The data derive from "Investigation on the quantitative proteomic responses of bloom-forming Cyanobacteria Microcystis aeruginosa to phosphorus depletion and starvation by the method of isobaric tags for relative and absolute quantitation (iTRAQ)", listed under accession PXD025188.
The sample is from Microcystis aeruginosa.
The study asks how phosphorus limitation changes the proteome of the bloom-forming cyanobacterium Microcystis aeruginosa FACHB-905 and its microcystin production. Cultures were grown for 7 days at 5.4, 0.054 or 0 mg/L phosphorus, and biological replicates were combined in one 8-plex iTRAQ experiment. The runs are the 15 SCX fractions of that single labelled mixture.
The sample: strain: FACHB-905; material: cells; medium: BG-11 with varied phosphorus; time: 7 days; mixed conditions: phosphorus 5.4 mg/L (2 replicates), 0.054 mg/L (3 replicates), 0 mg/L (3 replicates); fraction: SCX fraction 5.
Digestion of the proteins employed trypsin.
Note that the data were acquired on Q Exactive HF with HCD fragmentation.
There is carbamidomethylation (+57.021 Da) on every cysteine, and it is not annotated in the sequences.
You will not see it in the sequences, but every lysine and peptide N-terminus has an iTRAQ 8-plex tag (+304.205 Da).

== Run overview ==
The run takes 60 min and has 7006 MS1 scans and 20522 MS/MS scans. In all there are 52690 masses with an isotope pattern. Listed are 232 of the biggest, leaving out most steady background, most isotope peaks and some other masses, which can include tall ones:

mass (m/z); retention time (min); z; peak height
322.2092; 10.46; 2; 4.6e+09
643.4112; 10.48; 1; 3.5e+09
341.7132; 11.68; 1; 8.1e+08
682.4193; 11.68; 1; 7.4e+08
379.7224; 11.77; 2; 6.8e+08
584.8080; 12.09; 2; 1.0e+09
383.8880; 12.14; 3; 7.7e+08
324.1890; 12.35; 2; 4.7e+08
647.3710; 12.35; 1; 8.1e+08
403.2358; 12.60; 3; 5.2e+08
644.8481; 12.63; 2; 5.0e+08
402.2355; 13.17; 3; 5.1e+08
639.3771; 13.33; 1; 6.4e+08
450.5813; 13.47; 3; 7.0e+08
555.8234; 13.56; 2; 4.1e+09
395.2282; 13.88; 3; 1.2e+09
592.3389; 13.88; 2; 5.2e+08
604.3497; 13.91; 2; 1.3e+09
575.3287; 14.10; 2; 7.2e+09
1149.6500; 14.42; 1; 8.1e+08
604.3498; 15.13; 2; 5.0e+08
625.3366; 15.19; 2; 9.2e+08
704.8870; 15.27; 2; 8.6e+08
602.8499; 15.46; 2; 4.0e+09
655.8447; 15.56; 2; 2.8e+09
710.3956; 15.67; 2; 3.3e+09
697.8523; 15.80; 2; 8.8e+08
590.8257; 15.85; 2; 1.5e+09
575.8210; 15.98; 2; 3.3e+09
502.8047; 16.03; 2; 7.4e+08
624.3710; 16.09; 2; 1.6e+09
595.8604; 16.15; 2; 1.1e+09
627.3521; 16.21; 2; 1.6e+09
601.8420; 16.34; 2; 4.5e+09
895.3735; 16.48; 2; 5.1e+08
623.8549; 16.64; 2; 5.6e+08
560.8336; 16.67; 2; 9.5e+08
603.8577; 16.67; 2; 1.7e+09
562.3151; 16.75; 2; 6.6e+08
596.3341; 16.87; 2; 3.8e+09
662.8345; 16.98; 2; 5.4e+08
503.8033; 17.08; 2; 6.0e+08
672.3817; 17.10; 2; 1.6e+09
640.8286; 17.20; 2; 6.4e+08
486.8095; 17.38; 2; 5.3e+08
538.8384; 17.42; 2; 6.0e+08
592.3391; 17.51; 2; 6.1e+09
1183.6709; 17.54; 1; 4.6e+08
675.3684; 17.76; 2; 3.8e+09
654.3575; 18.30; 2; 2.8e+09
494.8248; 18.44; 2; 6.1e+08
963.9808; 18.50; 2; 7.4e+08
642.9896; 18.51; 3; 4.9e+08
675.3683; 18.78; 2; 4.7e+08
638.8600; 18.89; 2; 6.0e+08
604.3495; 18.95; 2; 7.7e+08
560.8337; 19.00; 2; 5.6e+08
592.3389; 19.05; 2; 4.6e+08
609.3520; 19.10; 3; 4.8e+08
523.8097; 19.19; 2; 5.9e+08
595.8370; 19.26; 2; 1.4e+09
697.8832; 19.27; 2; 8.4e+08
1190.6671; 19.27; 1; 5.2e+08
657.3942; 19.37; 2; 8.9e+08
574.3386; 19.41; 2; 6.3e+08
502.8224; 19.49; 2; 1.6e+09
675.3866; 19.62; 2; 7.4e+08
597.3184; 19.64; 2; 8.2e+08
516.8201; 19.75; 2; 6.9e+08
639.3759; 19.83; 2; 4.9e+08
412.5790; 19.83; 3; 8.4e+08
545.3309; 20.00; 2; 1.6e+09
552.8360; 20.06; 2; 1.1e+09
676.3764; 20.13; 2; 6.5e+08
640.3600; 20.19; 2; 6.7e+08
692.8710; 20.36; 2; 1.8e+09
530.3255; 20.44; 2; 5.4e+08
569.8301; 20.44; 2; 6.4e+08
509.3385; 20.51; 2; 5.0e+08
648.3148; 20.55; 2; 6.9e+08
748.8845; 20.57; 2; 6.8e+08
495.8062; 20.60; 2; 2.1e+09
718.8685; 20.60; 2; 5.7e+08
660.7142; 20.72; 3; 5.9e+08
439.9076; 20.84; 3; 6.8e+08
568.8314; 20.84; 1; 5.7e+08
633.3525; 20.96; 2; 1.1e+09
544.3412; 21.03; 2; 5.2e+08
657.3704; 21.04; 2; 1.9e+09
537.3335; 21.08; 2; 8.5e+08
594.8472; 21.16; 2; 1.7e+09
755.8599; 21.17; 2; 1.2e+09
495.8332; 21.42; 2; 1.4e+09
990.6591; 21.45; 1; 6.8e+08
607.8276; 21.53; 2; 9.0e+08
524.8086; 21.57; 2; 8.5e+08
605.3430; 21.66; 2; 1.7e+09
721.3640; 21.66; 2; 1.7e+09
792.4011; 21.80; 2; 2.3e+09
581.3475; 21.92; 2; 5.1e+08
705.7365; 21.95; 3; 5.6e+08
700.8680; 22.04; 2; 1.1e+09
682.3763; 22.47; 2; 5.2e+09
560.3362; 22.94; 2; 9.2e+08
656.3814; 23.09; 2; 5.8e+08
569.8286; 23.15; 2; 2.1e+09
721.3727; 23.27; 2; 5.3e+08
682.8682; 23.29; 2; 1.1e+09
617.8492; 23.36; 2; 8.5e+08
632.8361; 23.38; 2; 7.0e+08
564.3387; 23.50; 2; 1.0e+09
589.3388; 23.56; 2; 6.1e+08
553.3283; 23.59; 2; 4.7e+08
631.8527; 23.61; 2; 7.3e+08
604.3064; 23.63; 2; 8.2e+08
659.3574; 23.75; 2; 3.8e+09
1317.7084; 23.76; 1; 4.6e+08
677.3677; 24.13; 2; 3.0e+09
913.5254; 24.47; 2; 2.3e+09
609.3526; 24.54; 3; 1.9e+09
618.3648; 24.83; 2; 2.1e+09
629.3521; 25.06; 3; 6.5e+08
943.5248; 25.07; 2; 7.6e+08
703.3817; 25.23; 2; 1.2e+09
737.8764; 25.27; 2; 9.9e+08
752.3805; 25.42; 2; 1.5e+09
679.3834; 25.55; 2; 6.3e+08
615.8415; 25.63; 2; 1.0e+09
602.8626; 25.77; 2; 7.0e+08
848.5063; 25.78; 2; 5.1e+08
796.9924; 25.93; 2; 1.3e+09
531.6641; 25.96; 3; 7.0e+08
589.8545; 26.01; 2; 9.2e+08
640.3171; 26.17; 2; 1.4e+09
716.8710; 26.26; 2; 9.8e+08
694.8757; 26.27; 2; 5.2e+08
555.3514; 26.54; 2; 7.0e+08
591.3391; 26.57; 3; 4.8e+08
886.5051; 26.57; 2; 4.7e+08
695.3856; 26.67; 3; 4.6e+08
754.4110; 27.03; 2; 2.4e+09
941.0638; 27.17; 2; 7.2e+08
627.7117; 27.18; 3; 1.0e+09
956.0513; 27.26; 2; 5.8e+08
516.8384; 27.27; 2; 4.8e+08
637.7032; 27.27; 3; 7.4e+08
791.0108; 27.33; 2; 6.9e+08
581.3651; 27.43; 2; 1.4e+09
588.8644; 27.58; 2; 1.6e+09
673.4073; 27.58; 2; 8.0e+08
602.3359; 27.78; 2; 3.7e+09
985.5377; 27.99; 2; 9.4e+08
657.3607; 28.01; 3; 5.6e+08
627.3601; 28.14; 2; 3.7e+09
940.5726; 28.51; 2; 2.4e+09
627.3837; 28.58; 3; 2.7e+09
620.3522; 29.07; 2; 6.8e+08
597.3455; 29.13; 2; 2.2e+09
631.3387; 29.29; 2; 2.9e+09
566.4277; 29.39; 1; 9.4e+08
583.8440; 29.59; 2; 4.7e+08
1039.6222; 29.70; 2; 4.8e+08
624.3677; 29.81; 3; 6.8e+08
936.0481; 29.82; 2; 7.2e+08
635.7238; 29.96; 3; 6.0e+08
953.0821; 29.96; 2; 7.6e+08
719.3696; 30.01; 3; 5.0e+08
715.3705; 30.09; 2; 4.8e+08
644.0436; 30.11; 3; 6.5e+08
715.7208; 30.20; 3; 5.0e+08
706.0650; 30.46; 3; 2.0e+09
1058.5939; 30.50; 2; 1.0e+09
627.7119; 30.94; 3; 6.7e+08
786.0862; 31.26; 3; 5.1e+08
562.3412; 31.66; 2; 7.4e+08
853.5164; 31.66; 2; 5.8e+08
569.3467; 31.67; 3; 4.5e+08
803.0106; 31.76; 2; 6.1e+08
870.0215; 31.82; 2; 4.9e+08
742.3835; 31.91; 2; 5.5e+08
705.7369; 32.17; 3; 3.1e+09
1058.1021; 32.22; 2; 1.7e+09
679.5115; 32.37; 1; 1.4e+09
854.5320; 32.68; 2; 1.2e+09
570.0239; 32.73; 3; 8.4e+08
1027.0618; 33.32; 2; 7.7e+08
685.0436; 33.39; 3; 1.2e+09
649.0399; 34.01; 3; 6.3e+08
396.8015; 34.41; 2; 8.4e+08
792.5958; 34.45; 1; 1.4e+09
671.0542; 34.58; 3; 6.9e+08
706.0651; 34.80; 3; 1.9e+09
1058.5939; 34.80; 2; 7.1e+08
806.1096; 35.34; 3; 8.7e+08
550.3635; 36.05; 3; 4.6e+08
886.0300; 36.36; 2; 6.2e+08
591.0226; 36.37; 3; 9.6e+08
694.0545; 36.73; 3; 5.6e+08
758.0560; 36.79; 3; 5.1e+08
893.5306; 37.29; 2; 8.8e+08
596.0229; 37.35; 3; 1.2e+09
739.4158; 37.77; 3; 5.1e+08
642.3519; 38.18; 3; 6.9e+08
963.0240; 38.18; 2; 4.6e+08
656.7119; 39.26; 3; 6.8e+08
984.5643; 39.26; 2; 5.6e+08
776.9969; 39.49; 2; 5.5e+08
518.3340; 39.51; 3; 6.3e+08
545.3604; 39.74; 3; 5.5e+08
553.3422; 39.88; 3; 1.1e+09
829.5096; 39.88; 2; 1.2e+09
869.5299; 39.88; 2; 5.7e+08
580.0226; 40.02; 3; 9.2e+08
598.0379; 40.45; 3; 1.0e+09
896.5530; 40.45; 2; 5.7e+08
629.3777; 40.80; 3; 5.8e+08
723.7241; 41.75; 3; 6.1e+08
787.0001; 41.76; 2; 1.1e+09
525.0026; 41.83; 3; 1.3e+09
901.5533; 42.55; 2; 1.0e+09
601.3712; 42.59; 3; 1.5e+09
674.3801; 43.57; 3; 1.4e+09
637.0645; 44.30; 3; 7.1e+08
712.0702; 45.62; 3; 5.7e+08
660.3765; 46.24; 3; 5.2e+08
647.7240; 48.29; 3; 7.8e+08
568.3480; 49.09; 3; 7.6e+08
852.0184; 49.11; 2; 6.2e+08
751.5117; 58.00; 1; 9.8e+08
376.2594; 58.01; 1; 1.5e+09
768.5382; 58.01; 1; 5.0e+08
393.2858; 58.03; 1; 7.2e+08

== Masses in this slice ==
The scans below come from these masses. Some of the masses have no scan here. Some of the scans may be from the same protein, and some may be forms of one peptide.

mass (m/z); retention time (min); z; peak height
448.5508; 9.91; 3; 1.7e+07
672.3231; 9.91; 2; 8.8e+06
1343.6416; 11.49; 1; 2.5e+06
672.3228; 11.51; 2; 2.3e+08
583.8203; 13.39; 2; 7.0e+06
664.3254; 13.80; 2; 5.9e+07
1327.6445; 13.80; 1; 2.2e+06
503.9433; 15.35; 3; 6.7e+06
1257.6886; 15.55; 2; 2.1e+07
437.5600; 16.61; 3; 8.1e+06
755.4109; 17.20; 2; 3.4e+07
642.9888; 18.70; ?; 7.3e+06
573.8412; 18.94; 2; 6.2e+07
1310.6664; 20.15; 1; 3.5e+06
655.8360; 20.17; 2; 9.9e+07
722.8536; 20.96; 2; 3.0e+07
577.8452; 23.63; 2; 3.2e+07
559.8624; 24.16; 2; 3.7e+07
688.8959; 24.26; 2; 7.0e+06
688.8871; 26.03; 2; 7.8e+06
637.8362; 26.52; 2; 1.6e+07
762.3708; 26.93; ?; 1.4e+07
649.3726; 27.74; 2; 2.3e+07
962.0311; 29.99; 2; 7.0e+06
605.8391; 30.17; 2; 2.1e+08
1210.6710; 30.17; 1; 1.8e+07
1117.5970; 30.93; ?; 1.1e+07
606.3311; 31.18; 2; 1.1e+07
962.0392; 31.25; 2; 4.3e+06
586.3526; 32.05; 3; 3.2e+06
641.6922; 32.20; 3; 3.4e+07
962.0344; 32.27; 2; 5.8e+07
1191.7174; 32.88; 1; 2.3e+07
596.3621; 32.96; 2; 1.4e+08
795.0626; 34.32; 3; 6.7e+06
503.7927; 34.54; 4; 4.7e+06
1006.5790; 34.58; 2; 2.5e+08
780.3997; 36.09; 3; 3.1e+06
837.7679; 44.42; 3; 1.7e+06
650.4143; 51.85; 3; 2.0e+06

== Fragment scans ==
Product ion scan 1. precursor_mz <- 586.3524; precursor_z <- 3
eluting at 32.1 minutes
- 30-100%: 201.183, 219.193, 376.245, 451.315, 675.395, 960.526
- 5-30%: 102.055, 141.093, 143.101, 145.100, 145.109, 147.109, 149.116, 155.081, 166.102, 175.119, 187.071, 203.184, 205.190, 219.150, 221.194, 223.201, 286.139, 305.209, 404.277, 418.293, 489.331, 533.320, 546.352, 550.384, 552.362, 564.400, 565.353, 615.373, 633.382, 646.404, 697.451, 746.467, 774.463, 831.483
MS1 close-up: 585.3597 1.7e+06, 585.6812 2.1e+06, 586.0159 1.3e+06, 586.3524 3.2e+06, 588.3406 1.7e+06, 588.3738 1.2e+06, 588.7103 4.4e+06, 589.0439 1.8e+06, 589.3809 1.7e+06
Top hit: no reliable match

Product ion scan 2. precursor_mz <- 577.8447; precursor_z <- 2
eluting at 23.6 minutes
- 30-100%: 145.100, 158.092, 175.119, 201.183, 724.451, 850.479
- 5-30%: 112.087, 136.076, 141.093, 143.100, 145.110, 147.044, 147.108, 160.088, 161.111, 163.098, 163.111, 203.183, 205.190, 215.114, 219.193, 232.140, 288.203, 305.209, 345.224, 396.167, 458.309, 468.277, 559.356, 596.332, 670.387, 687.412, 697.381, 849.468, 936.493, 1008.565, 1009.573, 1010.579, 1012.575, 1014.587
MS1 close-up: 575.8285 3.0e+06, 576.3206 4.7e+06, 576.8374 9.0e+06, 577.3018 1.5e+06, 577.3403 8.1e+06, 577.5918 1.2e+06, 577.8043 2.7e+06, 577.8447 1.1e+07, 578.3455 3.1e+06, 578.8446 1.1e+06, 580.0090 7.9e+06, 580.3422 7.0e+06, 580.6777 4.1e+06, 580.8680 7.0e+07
Top hit: YQTLIGR, probability 99%
Annotated peaks:
175.119 → y1
232.140 → y2
345.224 → y3
458.309 → y4
559.356 → y5
687.412 → y6
468.277 → b1
596.332 → b2
697.381 → b3
158.092 → y1-NH3
215.114 → y2-NH3
670.387 → y6-NH3
112.087 → imm R-NH3
136.076 → imm Y

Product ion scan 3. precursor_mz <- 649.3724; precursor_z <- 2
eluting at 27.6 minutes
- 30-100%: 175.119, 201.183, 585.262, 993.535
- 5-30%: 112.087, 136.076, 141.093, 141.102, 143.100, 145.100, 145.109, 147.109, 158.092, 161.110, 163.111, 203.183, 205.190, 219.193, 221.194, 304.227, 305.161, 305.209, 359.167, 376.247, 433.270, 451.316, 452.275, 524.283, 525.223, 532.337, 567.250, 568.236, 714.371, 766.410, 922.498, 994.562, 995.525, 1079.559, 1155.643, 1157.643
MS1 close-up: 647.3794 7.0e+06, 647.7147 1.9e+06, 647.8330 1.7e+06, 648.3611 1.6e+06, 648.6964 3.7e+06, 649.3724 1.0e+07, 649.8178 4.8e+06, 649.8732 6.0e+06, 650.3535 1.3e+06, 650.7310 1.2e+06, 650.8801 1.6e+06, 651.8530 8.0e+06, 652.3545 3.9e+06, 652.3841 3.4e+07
Top hit: AGVLETTFR, probability 99%
Annotated peaks:
175.119 → y1
524.283 → y4
766.410 → y6
922.498 → y8
376.247 → b1
433.270 → b2
532.337 → b3
158.092 → y1-NH3
305.161 → y2-NH3
112.087 → imm R-NH3
305.209 → cleaved tag

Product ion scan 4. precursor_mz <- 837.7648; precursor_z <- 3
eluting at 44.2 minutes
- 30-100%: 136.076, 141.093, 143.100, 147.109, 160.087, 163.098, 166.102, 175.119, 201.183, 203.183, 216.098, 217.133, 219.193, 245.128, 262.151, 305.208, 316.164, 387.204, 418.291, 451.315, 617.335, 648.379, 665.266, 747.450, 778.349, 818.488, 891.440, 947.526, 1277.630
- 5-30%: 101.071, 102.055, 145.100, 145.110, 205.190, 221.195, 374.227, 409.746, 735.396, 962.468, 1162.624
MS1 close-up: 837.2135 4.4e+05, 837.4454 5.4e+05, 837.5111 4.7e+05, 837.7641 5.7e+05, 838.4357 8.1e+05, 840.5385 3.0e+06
Top hit: LTEVAESQAPFAAILGCADSR with an M+1 precursor, probability 99%
Annotated peaks:
175.119 → y1
262.151 → y2
665.266 → y6
778.349 → y7
891.440 → y8
962.468 → y9
1277.630 → y12
418.291 → b1
648.379 → b3
747.450 → b4
818.488 → b5
947.526 → b6
1162.624 → b8
245.128 → y2-NH3
216.098 → y4-NH3^2+
316.164 → int(APF)
387.204 → int(APFA)
101.071 → imm Q
102.055 → imm E

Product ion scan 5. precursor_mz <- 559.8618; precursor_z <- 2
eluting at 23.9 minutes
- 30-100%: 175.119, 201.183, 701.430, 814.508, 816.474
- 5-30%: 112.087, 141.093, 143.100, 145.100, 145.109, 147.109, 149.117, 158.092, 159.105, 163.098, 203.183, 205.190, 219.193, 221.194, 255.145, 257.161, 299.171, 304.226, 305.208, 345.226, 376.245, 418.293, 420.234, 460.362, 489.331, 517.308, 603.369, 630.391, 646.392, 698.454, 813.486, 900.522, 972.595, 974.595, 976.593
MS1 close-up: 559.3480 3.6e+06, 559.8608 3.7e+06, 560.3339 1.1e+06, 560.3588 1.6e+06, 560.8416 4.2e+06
Top hit: LAITAAVR, probability 99%
Annotated peaks:
175.119 → y1
345.226 → y3
517.308 → y5
630.391 → y6
701.430 → y7
418.293 → b1
489.331 → b2
158.092 → y1-NH3
257.161 → y2-NH3
112.087 → imm R-NH3

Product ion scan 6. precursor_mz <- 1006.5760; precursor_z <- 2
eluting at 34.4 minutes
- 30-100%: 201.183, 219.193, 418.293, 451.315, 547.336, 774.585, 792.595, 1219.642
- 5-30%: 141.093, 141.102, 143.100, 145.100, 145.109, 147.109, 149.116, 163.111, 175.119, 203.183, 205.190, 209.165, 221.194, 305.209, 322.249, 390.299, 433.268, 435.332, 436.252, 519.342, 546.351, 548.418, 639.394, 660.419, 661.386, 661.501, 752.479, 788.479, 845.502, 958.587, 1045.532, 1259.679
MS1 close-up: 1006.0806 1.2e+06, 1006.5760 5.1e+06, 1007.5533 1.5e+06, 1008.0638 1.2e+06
Top hit: LEIQGIADDISTK with an M+1 precursor, probability 99%
Annotated peaks:
451.315 → y1
639.394 → y3
752.479 → y4
418.293 → b1
547.336 → b2
660.419 → b3
788.479 → b4
845.502 → b5
958.587 → b6
1259.679 → b9
390.299 → a1
519.342 → a2
305.209 → cleaved tag

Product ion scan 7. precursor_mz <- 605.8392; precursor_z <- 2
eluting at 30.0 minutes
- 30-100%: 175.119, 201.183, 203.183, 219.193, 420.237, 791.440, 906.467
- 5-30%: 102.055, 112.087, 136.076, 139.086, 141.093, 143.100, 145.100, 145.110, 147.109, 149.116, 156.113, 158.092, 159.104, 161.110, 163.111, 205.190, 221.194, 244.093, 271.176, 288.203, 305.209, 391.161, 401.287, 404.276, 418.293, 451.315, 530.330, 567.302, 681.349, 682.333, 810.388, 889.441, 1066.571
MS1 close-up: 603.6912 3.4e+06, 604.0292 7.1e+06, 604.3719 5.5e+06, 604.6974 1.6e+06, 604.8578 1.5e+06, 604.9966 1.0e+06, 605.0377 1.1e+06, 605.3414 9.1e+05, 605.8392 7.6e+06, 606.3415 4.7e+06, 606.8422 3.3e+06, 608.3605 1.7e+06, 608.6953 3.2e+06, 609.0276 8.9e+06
Top hit: N[Deamidated]FNEILR, probability 90%; alternatively N[Deamidated]FNELLR, probability 5%
These differ only by I and L, which have the same mass.
Annotated peaks for the leading candidate:
175.119 → y1
288.203 → y2
401.287 → y3
530.330 → y4
791.440 → y6
420.237 → b1
567.302 → b2
681.349 → b3
810.388 → b4
158.092 → y1-NH3
271.176 → y2-NH3
244.093 → int(NE)
391.161 → int(FNE)
102.055 → imm E
112.087 → imm R-NH3

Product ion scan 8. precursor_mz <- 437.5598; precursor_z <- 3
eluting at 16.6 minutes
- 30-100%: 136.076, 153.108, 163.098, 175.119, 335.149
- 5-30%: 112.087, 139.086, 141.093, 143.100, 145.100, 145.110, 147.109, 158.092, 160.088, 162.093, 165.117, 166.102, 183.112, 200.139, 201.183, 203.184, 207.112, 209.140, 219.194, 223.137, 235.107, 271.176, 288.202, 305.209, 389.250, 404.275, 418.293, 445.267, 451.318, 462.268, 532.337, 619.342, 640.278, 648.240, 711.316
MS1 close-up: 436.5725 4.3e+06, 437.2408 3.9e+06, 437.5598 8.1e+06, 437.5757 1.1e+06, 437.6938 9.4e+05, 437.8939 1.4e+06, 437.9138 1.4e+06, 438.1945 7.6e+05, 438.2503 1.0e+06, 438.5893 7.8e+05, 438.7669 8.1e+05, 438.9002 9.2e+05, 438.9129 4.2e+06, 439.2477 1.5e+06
Top hit: INIDTDCR, probability 95%
Annotated peaks:
175.119 → y1
335.149 → y2
418.293 → b1
532.337 → b2
158.092 → y1-NH3
648.240 → y5-H2O
112.087 → imm R-NH3

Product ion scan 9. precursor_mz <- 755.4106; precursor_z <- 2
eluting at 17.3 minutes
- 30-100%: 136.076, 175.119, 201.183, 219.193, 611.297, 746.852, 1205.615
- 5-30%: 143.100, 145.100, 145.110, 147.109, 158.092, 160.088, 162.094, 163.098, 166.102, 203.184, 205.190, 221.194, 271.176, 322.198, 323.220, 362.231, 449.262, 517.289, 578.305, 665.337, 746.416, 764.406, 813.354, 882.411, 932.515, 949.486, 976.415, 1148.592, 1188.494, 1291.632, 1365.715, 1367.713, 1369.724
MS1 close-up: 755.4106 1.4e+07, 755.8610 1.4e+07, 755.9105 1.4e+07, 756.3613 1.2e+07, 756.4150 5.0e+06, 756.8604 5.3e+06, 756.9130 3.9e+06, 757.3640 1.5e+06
Top hit: GSESVGQATLTR, probability 98%
Annotated peaks:
175.119 → y1
746.416 → y7
932.515 → y9
1148.592 → y11
362.231 → b1
449.262 → b2
578.305 → b3
665.337 → b4
764.406 → b5
949.486 → b7
158.092 → y1-NH3

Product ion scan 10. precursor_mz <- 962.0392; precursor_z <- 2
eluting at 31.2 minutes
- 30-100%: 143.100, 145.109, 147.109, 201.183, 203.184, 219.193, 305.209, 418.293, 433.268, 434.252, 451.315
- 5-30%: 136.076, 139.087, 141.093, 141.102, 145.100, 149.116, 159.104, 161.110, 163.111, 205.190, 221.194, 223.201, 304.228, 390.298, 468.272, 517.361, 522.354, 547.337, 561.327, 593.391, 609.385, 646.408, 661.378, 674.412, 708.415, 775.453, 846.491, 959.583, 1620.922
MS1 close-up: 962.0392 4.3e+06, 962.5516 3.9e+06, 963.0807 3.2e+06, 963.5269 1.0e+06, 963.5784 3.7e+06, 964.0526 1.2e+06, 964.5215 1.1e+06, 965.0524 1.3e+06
Top hit: IVGAYYDLDTGK, probability 50%; alternatively ELSSISGLARETVTR, probability 5%
Another sequence also explains some of the peaks.
Annotated peaks for the leading candidate:
451.315 → y1
609.385 → y3
418.293 → b1
517.361 → b2
390.298 → a1
136.076 → imm Y

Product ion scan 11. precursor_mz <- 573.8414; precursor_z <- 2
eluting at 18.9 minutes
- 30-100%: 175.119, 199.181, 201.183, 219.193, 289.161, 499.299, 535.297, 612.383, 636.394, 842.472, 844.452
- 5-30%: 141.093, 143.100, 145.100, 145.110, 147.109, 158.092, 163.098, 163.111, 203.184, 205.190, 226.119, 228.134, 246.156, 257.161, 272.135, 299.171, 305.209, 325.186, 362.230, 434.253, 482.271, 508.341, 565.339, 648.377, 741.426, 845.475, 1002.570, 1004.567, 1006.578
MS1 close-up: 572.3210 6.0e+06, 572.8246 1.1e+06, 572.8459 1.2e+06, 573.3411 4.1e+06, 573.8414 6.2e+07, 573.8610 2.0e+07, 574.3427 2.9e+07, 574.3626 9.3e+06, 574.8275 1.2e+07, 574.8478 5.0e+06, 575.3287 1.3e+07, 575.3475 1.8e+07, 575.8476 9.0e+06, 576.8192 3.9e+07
Top hit: TEIPGAVR, probability 99%
Annotated peaks:
175.119 → y1
499.299 → y5
612.383 → y6
741.426 → y7
158.092 → y1-NH3
257.161 → y2-NH3
482.271 → y5-NH3
226.119 → int(PGA)
228.134 → int(GAV)
325.186 → int(PGAV)

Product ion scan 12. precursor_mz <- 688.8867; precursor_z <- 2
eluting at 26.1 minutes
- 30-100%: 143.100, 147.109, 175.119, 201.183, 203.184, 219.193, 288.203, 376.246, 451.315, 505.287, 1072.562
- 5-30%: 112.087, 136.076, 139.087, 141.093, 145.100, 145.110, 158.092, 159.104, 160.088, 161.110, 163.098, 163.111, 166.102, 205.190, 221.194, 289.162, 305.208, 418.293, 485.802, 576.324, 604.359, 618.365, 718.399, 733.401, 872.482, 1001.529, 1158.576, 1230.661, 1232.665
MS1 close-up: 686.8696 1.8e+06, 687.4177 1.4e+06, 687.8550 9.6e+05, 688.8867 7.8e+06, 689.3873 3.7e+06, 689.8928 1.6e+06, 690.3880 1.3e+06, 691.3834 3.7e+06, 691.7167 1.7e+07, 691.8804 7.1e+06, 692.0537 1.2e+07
Top hit: AEVNLQ[Deamidated]ELR, probability 95%
Annotated peaks:
175.119 → y1
288.203 → y2
872.482 → y7
1001.529 → y8
376.246 → b1
505.287 → b2
604.359 → b3
718.399 → b4
158.092 → y1-NH3
1072.562 → b7-NH3
112.087 → imm R-NH3

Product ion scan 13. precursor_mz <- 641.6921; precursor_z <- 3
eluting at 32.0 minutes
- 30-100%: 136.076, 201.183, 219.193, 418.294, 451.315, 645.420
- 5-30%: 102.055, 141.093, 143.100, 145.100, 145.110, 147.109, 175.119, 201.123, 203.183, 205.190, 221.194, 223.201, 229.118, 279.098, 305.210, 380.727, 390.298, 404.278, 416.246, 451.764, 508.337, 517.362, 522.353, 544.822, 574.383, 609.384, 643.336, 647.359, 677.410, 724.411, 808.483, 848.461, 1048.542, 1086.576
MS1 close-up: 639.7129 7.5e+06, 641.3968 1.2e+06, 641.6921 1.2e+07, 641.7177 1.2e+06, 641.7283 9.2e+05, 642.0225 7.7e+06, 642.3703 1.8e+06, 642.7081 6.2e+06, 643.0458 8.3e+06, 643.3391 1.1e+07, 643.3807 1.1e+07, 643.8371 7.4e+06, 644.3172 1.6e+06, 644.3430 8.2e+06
Top hit: IVGAYYDLDTGK, probability 99%
Annotated peaks:
451.315 → y1
508.337 → y2
609.384 → y3
724.411 → y4
418.294 → b1
517.362 → b2
574.383 → b3
645.420 → b4
808.483 → b5
1086.576 → b7
390.298 → a1
201.123 → int(DL-CO)
229.118 → int(DL)
279.098 → int(YD)
136.076 → imm Y
305.210 → cleaved tag

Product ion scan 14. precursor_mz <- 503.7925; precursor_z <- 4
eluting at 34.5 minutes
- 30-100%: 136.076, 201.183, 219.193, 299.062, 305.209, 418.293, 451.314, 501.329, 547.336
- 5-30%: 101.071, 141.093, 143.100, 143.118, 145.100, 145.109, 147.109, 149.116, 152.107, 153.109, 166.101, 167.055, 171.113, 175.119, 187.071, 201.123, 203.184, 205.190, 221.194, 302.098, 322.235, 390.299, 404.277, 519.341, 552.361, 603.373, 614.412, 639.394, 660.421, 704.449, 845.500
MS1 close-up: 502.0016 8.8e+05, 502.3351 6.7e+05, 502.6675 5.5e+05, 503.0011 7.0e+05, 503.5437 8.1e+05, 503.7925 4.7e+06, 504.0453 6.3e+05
Top hit: LEIQGIADDISTK with an M+1 precursor, probability 99%
Annotated peaks:
451.314 → y1
552.361 → y2
639.394 → y3
418.293 → b1
547.336 → b2
660.421 → b3
845.500 → b5
390.299 → a1
519.341 → a2
302.098 → int(ADD)
101.071 → imm Q
305.209 → cleaved tag

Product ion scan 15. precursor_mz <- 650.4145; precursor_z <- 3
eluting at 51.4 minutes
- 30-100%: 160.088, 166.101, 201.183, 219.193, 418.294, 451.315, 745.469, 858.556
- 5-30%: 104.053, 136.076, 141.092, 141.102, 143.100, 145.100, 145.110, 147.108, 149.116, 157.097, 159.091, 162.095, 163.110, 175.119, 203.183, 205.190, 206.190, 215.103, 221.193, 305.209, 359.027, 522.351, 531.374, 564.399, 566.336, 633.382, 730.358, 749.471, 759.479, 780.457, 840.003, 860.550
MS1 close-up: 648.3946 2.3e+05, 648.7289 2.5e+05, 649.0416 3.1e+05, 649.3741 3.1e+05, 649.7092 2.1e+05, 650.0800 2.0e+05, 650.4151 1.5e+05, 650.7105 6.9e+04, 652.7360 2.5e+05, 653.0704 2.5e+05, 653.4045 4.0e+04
Top hit: LIVDLIVEGGLAK with an M+1 precursor, probability 99%
Annotated peaks:
451.315 → y1
522.351 → y2
749.471 → y5
418.294 → b1
531.374 → b2
745.469 → b4
858.556 → b5
305.209 → cleaved tag

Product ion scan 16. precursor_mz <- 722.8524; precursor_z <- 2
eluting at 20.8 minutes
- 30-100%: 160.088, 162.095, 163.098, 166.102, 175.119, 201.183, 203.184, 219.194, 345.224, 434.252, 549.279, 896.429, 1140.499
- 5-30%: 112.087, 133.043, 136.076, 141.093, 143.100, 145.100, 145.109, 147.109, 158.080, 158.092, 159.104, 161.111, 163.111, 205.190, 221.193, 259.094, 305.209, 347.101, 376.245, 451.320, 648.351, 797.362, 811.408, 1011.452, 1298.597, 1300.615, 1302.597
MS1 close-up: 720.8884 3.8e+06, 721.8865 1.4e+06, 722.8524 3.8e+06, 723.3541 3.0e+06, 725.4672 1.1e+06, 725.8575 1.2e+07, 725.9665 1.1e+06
Top hit: EDVYCEGIR, probability 99%
Annotated peaks:
175.119 → y1
345.224 → y3
797.362 → y6
896.429 → y7
1011.452 → y8
434.252 → b1
549.279 → b2
648.351 → b3
811.408 → b4
158.092 → y1-NH3
347.101 → int(CEG)
112.087 → imm R-NH3
133.043 → imm C(cam)
136.076 → imm Y

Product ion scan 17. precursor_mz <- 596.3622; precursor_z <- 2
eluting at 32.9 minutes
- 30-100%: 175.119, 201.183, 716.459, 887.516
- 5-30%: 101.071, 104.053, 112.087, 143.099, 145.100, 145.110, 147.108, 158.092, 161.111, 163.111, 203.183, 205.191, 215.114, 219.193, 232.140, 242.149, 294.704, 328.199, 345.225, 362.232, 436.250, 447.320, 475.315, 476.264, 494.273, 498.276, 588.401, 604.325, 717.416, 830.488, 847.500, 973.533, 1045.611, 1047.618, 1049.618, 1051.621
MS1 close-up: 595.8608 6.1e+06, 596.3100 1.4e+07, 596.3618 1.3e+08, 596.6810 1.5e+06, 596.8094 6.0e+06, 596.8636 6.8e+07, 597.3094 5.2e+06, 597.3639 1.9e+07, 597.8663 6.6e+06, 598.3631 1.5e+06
Top hit: GLLQMIGR, probability 99%
Annotated peaks:
175.119 → y1
232.140 → y2
345.225 → y3
476.264 → y4
604.325 → y5
830.488 → y7
362.232 → b1
475.315 → b2
588.401 → b3
716.459 → b4
847.500 → b5
158.092 → y1-NH3
215.114 → y2-NH3
328.199 → y3-NH3
447.320 → a2
242.149 → int(LQ)
101.071 → imm Q
104.053 → imm M
112.087 → imm R-NH3

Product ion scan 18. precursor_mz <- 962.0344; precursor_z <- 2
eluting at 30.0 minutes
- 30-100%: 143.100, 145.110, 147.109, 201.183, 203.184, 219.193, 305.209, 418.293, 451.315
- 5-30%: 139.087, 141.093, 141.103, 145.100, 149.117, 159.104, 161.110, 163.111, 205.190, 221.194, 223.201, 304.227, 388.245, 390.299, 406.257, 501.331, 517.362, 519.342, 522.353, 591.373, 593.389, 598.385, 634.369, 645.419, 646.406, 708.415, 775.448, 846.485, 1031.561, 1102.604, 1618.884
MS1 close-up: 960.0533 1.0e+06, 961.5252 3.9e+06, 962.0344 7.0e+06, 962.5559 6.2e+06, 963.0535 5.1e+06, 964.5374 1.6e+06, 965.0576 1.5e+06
The same neutral mass as scan 13, in a different charge state, but 2 min earlier. Recurring here: that scan's b1, b2, b4 and y1.
Top hit: IVGAYYDLDTGK, probability 90%
Annotated peaks:
451.315 → y1
418.293 → b1
517.362 → b2
645.419 → b4
591.373 → y3-H2O
390.299 → a1

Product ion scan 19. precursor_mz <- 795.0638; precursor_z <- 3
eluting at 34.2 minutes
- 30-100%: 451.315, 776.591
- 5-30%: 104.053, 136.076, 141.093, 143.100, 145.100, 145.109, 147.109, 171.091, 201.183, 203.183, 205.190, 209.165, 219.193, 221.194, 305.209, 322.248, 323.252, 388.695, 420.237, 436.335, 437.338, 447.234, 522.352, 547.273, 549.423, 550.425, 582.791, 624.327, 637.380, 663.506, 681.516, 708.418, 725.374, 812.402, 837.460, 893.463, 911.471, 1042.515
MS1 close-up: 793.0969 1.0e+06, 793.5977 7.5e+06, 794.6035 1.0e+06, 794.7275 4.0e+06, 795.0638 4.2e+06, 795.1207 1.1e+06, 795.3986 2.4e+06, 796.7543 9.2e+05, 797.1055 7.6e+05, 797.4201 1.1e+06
Top hit: N[Deamidated]GFTSVMMDGSLEADAK with an M+1 precursor, probability 85%
Annotated peaks:
451.315 → y1
522.352 → y2
637.380 → y3
708.418 → y4
837.460 → y5
420.237 → b1
624.327 → b3
725.374 → b4
812.402 → b5
911.471 → b6
1042.515 → b7
893.463 → b6-H2O
104.053 → imm M
305.209 → cleaved tag

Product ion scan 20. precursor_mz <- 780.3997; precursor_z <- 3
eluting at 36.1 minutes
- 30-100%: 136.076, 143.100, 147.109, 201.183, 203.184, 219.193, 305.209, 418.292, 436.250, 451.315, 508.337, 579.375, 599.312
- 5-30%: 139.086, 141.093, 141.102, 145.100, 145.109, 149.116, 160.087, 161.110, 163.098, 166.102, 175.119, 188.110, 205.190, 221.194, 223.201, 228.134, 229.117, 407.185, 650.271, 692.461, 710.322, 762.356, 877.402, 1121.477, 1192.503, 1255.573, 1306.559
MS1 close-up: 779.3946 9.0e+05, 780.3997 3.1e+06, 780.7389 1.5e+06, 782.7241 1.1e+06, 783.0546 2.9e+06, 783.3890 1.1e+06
Top hit: MYYDEDANLDLLAGK, probability 90%
Annotated peaks:
451.315 → y1
508.337 → y2
579.375 → y3
692.461 → y4
436.250 → b1
599.312 → b2
877.402 → b4
1121.477 → b6
1192.503 → b7
1306.559 → b8
136.076 → imm Y
305.209 → cleaved tag

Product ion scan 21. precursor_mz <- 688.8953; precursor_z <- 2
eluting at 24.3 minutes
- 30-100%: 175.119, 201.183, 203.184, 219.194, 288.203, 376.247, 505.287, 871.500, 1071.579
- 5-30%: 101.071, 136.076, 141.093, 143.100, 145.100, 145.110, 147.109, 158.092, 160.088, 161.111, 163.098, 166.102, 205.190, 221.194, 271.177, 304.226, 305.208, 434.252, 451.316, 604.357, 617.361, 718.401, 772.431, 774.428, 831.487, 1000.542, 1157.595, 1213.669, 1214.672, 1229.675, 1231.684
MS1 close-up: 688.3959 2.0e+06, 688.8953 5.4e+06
Top hit: AEVNLQELR with an M+1 precursor, probability 99%
Annotated peaks:
175.119 → y1
288.203 → y2
772.431 → y6
871.500 → y7
1000.542 → y8
376.247 → b1
505.287 → b2
604.357 → b3
718.401 → b4
831.487 → b5
158.092 → y1-NH3
271.177 → y2-NH3
101.071 → imm Q

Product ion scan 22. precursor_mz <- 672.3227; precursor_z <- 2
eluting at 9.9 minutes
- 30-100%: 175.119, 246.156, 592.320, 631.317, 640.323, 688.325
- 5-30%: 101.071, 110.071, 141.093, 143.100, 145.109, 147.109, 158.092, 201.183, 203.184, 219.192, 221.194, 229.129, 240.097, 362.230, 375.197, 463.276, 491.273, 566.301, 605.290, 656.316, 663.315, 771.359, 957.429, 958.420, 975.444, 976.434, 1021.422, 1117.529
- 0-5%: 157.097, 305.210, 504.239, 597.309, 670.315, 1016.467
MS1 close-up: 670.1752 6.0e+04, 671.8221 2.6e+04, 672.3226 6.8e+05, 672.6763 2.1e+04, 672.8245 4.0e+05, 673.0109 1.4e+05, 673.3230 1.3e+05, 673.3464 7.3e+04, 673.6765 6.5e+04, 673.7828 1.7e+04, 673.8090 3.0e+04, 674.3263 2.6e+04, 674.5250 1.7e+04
Top hit: GEM[Oxidation]TTEEAR, probability 99%
Annotated peaks:
175.119 → y1
246.156 → y2
375.197 → y3
504.239 → y4
605.290 → y5
362.230 → b1
491.273 → b2
158.092 → y1-NH3
229.129 → y2-NH3
688.325 → y6-H2O
463.276 → a2
640.323 → prec-CH4SO^2+
663.315 → prec-H2O^2+
305.210 → cleaved tag

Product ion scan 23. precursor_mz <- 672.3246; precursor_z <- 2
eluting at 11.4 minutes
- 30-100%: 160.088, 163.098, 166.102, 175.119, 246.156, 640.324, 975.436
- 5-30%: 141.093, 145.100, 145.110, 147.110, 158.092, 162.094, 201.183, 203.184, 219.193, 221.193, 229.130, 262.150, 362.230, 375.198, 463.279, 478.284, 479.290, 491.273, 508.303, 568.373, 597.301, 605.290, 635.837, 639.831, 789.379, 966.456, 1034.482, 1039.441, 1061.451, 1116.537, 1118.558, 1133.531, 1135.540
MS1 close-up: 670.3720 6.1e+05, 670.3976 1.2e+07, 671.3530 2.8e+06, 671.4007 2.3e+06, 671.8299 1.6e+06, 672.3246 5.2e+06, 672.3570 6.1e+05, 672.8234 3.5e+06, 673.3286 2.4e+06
Same precursor as scan 22, but 2 min later. The peaks in common include that scan's b1, b2, y1, y2, y3 and y5.
Top hit: GEM[Oxidation]TTEEAR, probability 99%
Annotated peaks:
175.119 → y1
246.156 → y2
375.198 → y3
605.290 → y5
362.230 → b1
491.273 → b2
158.092 → y1-NH3
229.130 → y2-NH3
463.279 → a2
640.324 → prec-CH4SO^2+

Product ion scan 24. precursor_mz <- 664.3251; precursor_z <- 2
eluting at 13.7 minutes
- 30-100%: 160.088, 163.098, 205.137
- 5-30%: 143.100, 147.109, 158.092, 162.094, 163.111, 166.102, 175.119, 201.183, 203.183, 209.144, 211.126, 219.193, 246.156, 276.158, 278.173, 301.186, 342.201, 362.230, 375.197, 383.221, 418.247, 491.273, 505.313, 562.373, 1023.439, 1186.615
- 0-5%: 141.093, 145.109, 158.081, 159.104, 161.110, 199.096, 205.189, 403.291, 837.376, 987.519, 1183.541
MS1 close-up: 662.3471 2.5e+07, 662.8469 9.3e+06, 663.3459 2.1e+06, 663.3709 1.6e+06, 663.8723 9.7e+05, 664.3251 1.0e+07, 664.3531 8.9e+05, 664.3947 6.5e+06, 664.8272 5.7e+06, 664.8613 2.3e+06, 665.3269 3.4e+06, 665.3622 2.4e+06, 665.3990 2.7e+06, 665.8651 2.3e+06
Relative to scan 22, the neutral mass is about 16.00 Da lighter. Recurring here: scan 22's b1, b2, y1, y2 and y3.
Top hit: GEMTTEEAR, probability 99%
Annotated peaks:
175.119 → y1
246.156 → y2
375.197 → y3
837.376 → y7
362.230 → b1
491.273 → b2
158.092 → y1-NH3

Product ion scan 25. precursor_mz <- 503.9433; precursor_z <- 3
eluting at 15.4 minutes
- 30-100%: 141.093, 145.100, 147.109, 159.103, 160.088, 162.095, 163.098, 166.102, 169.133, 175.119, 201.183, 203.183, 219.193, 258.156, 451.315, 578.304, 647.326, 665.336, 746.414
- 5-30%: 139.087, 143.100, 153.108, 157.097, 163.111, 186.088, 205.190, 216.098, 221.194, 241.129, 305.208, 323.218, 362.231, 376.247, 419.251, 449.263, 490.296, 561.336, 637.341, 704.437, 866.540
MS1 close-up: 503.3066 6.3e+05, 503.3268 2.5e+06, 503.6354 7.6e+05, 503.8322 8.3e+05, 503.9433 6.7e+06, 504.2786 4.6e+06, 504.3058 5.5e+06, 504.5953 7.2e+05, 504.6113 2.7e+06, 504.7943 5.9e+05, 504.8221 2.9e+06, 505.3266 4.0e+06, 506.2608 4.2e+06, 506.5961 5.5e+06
Same neutral mass as scan 9, in a different charge state, but 2 min earlier. Recurring here: that scan's b1, b2, b3, b4, y1 and y7.
Top hit: GSESVGQATLTR, probability 99%
Annotated peaks:
175.119 → y1
490.296 → y4
561.336 → y5
746.414 → y7
362.231 → b1
449.263 → b2
578.304 → b3
665.336 → b4
258.156 → y2-H2O
647.326 → b4-H2O
637.341 → a4

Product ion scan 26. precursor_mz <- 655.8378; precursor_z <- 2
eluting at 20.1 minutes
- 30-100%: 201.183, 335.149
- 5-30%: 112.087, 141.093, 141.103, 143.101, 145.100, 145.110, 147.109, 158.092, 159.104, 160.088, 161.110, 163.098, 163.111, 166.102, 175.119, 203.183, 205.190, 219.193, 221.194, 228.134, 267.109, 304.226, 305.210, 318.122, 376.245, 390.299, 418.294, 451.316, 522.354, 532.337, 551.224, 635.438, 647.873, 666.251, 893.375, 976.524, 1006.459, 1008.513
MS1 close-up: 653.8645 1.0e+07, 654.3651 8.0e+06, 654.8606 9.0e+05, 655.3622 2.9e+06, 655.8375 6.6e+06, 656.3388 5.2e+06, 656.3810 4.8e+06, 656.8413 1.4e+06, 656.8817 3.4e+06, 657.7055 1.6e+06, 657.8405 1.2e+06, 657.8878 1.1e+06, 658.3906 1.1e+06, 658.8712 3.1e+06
Same neutral mass as scan 8, in a different charge state, but 3 min later. Recurring here: that scan's b1, b2, y1 and y2.
Top hit: INIDTDCR, probability 99%
Annotated peaks:
175.119 → y1
335.149 → y2
551.224 → y4
666.251 → y5
893.375 → y7
418.294 → b1
532.337 → b2
976.524 → b6
158.092 → y1-NH3
318.122 → y2-NH3
267.109 → y4-H2O^2+
390.299 → a1
112.087 → imm R-NH3
305.210 → cleaved tag

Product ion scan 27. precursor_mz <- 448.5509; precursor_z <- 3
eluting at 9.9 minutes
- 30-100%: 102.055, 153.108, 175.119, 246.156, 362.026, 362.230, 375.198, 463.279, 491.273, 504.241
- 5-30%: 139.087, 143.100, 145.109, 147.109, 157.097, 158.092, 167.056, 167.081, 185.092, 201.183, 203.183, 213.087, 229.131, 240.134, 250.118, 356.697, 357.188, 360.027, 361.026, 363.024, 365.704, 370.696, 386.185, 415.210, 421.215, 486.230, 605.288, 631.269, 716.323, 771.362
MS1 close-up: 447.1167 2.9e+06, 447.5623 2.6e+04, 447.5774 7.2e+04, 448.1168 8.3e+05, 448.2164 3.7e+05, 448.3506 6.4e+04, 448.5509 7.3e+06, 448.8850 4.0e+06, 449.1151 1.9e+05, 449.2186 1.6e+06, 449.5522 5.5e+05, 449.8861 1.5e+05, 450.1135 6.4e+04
The same neutral mass as scan 22, at another charge and at about the same time. Shared peaks include that scan's b1, b2, y1, y2, y3, y4 and y5.
Top hit: GEM[Oxidation]TTEEAR, probability 99%
Annotated peaks:
175.119 → y1
246.156 → y2
375.198 → y3
504.241 → y4
605.288 → y5
362.230 → b1
491.273 → b2
158.092 → y1-NH3
229.131 → y2-NH3
357.188 → y3-H2O
486.230 → y4-H2O
463.279 → a2
102.055 → imm E

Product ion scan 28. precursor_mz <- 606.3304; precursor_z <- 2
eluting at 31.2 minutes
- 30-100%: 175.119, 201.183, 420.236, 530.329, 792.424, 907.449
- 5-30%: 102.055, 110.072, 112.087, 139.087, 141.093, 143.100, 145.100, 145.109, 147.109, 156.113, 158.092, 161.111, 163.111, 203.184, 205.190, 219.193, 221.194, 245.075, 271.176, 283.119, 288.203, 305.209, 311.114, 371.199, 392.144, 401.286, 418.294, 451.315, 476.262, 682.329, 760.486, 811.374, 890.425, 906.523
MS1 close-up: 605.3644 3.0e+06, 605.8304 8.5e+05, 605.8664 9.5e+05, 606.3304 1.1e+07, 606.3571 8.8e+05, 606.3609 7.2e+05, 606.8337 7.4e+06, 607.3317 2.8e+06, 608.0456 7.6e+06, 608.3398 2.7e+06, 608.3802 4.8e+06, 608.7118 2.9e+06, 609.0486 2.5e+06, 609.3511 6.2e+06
Compared with scan 7, this peptide measures about 0.98 Da heavier. Shared peaks include that scan's b1, y1, y2, y3 and y4. Shifted by that mass: that scan's b3 to 682.329, b4 to 811.374, y6 to 792.424.
Top hit: N[Deamidated]FN[Deamidated]EILR, probability 90%; alternatively N[Deamidated]FN[Deamidated]ELLR, probability 5%
These differ only by I and L, which have the same mass.
Annotated peaks for the leading candidate:
175.119 → y1
288.203 → y2
401.286 → y3
530.329 → y4
792.424 → y6
420.236 → b1
682.329 → b3
811.374 → b4
158.092 → y1-NH3
271.176 → y2-NH3
245.075 → int(N[Deamidated]E)
392.144 → int(FN[Deamidated]E)
102.055 → imm E
112.087 → imm R-NH3
305.209 → cleaved tag

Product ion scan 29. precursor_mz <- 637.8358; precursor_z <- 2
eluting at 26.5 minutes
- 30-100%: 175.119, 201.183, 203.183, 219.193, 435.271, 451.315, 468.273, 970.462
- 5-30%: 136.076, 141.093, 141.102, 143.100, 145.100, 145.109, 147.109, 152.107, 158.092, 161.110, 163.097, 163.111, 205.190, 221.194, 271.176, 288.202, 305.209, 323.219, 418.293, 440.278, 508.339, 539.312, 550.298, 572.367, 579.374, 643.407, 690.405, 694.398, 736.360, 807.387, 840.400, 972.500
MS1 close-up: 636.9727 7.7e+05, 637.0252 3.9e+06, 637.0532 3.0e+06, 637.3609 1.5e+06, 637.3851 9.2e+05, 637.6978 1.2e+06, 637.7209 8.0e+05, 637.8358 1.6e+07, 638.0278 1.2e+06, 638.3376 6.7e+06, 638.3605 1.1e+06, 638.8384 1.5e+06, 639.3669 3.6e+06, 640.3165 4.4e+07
Top hit: YAGEN[Deamidated]FLR, probability 99%
Annotated peaks:
175.119 → y1
288.202 → y2
435.271 → y3
550.298 → y4
736.360 → y6
468.273 → b1
539.312 → b2
840.400 → b5
158.092 → y1-NH3
271.176 → y2-NH3
440.278 → a1
136.076 → imm Y
305.209 → cleaved tag

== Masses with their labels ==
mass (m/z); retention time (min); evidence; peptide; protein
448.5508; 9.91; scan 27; GEM[Oxidation]TTEEAR; Phasin family protein (B0JQS8)
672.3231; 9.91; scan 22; GEM[Oxidation]TTEEAR; Phasin family protein (B0JQS8)
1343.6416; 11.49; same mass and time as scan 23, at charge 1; GEM[Oxidation]TTEEAR; Phasin family protein (B0JQS8)
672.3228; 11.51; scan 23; GEM[Oxidation]TTEEAR; Phasin family protein (B0JQS8)
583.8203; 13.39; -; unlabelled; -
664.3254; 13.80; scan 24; GEMTTEEAR; Phasin family protein (B0JQS8)
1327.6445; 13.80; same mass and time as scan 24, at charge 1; GEMTTEEAR; Phasin family protein (B0JQS8)
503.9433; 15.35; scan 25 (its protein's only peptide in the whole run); GSESVGQATLTR; petB (rests on one peptide)
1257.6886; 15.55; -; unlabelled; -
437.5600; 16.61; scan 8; INIDTDCR; fbaA
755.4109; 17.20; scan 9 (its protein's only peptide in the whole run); GSESVGQATLTR; petB (rests on one peptide)
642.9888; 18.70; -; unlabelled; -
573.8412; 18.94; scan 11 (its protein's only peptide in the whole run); TEIPGAVR; Ycf51-like protein (B0JIA2) (rests on one peptide)
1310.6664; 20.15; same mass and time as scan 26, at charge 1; INIDTDCR; fbaA
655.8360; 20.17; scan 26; INIDTDCR; fbaA
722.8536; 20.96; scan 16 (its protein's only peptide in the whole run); EDVYCEGIR; thrA (rests on one peptide)
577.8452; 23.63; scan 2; YQTLIGR; rpsO
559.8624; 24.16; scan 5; LAITAAVR; fbaA
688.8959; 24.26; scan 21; AEVNLQELR with an M+1 precursor; Phasin family protein (B0JQS8)
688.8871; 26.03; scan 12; AEVNLQ[Deamidated]ELR; Phasin family protein (B0JQS8)
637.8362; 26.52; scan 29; YAGEN[Deamidated]FLR; fbaA
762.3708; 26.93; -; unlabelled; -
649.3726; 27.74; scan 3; AGVLETTFR; ilvC
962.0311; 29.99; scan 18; IVGAYYDLDTGK; ecaB
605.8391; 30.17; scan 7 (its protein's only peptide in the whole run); N[Deamidated]FNEILR; Peroxiredoxin (B0JNP3) (rests on one peptide)
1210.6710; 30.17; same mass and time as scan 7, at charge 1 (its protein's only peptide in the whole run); N[Deamidated]FNEILR; Peroxiredoxin (B0JNP3) (rests on one peptide)
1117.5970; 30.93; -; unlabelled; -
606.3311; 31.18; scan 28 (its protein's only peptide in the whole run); N[Deamidated]FN[Deamidated]EILR; Peroxiredoxin (B0JNP3) (rests on one peptide)
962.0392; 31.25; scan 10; IVGAYYDLDTGK (uncertain); ecaB, if the peptide is right
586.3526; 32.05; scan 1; unlabelled; -
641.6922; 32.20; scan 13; IVGAYYDLDTGK; ecaB
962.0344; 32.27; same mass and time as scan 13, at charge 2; IVGAYYDLDTGK; ecaB
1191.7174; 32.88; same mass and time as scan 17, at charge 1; GLLQMIGR; rpsO
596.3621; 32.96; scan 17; GLLQMIGR; rpsO
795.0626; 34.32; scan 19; N[Deamidated]GFTSVMMDGSLEADAK with an M+1 precursor; fbaA
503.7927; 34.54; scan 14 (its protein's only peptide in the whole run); LEIQGIADDISTK with an M+1 precursor; petB (rests on one peptide)
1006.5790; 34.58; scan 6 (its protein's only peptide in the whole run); LEIQGIADDISTK with an M+1 precursor; petB (rests on one peptide)
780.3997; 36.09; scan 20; MYYDEDANLDLLAGK; ilvC
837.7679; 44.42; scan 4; LTEVAESQAPFAAILGCADSR with an M+1 precursor; ecaB
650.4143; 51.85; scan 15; LIVDLIVEGGLAK with an M+1 precursor; ilvC

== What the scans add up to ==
- Scans 2 and 17: 2 peptides of Small ribosomal subunit protein uS15 (rpsO, B0JPD9). These scans cover residues 55-62 and 78-84 of its 89 residues.
- Scans 3, 15 and 20: 3 peptides of Ketol-acid reductoisomerase (NADP(+)) (ilvC, B0JRP2). These scans cover residues 4-18, 177-185 and 234-246 of its 330 residues.
- Scans 4, 13 and 18: 2 peptides of carbonic anhydrase (ecaB, B0JV01). These scans cover residues 83-103 and 226-237 of its 241 residues. Scan 10 may belong here too.
- Scans 5, 8, 19, 26 and 29: 4 peptides of Fructose-1,6-bisphosphate aldolase (fbaA, B0JLP5). These scans cover residues 56-63, 97-113 and 274-289 of its 359 residues.
- Scans 6, 9, 14 and 25: 2 peptides of Cytochrome b6 (petB, B0JM94). These scans cover residues 19-31 and 178-189 of its 222 residues.
- Scans 12, 21, 22, 23, 24 and 27: 2 peptides of Phasin family protein (MAE_39750, B0JQS8). These scans cover residues 26-34 and 48-56 of its 121 residues.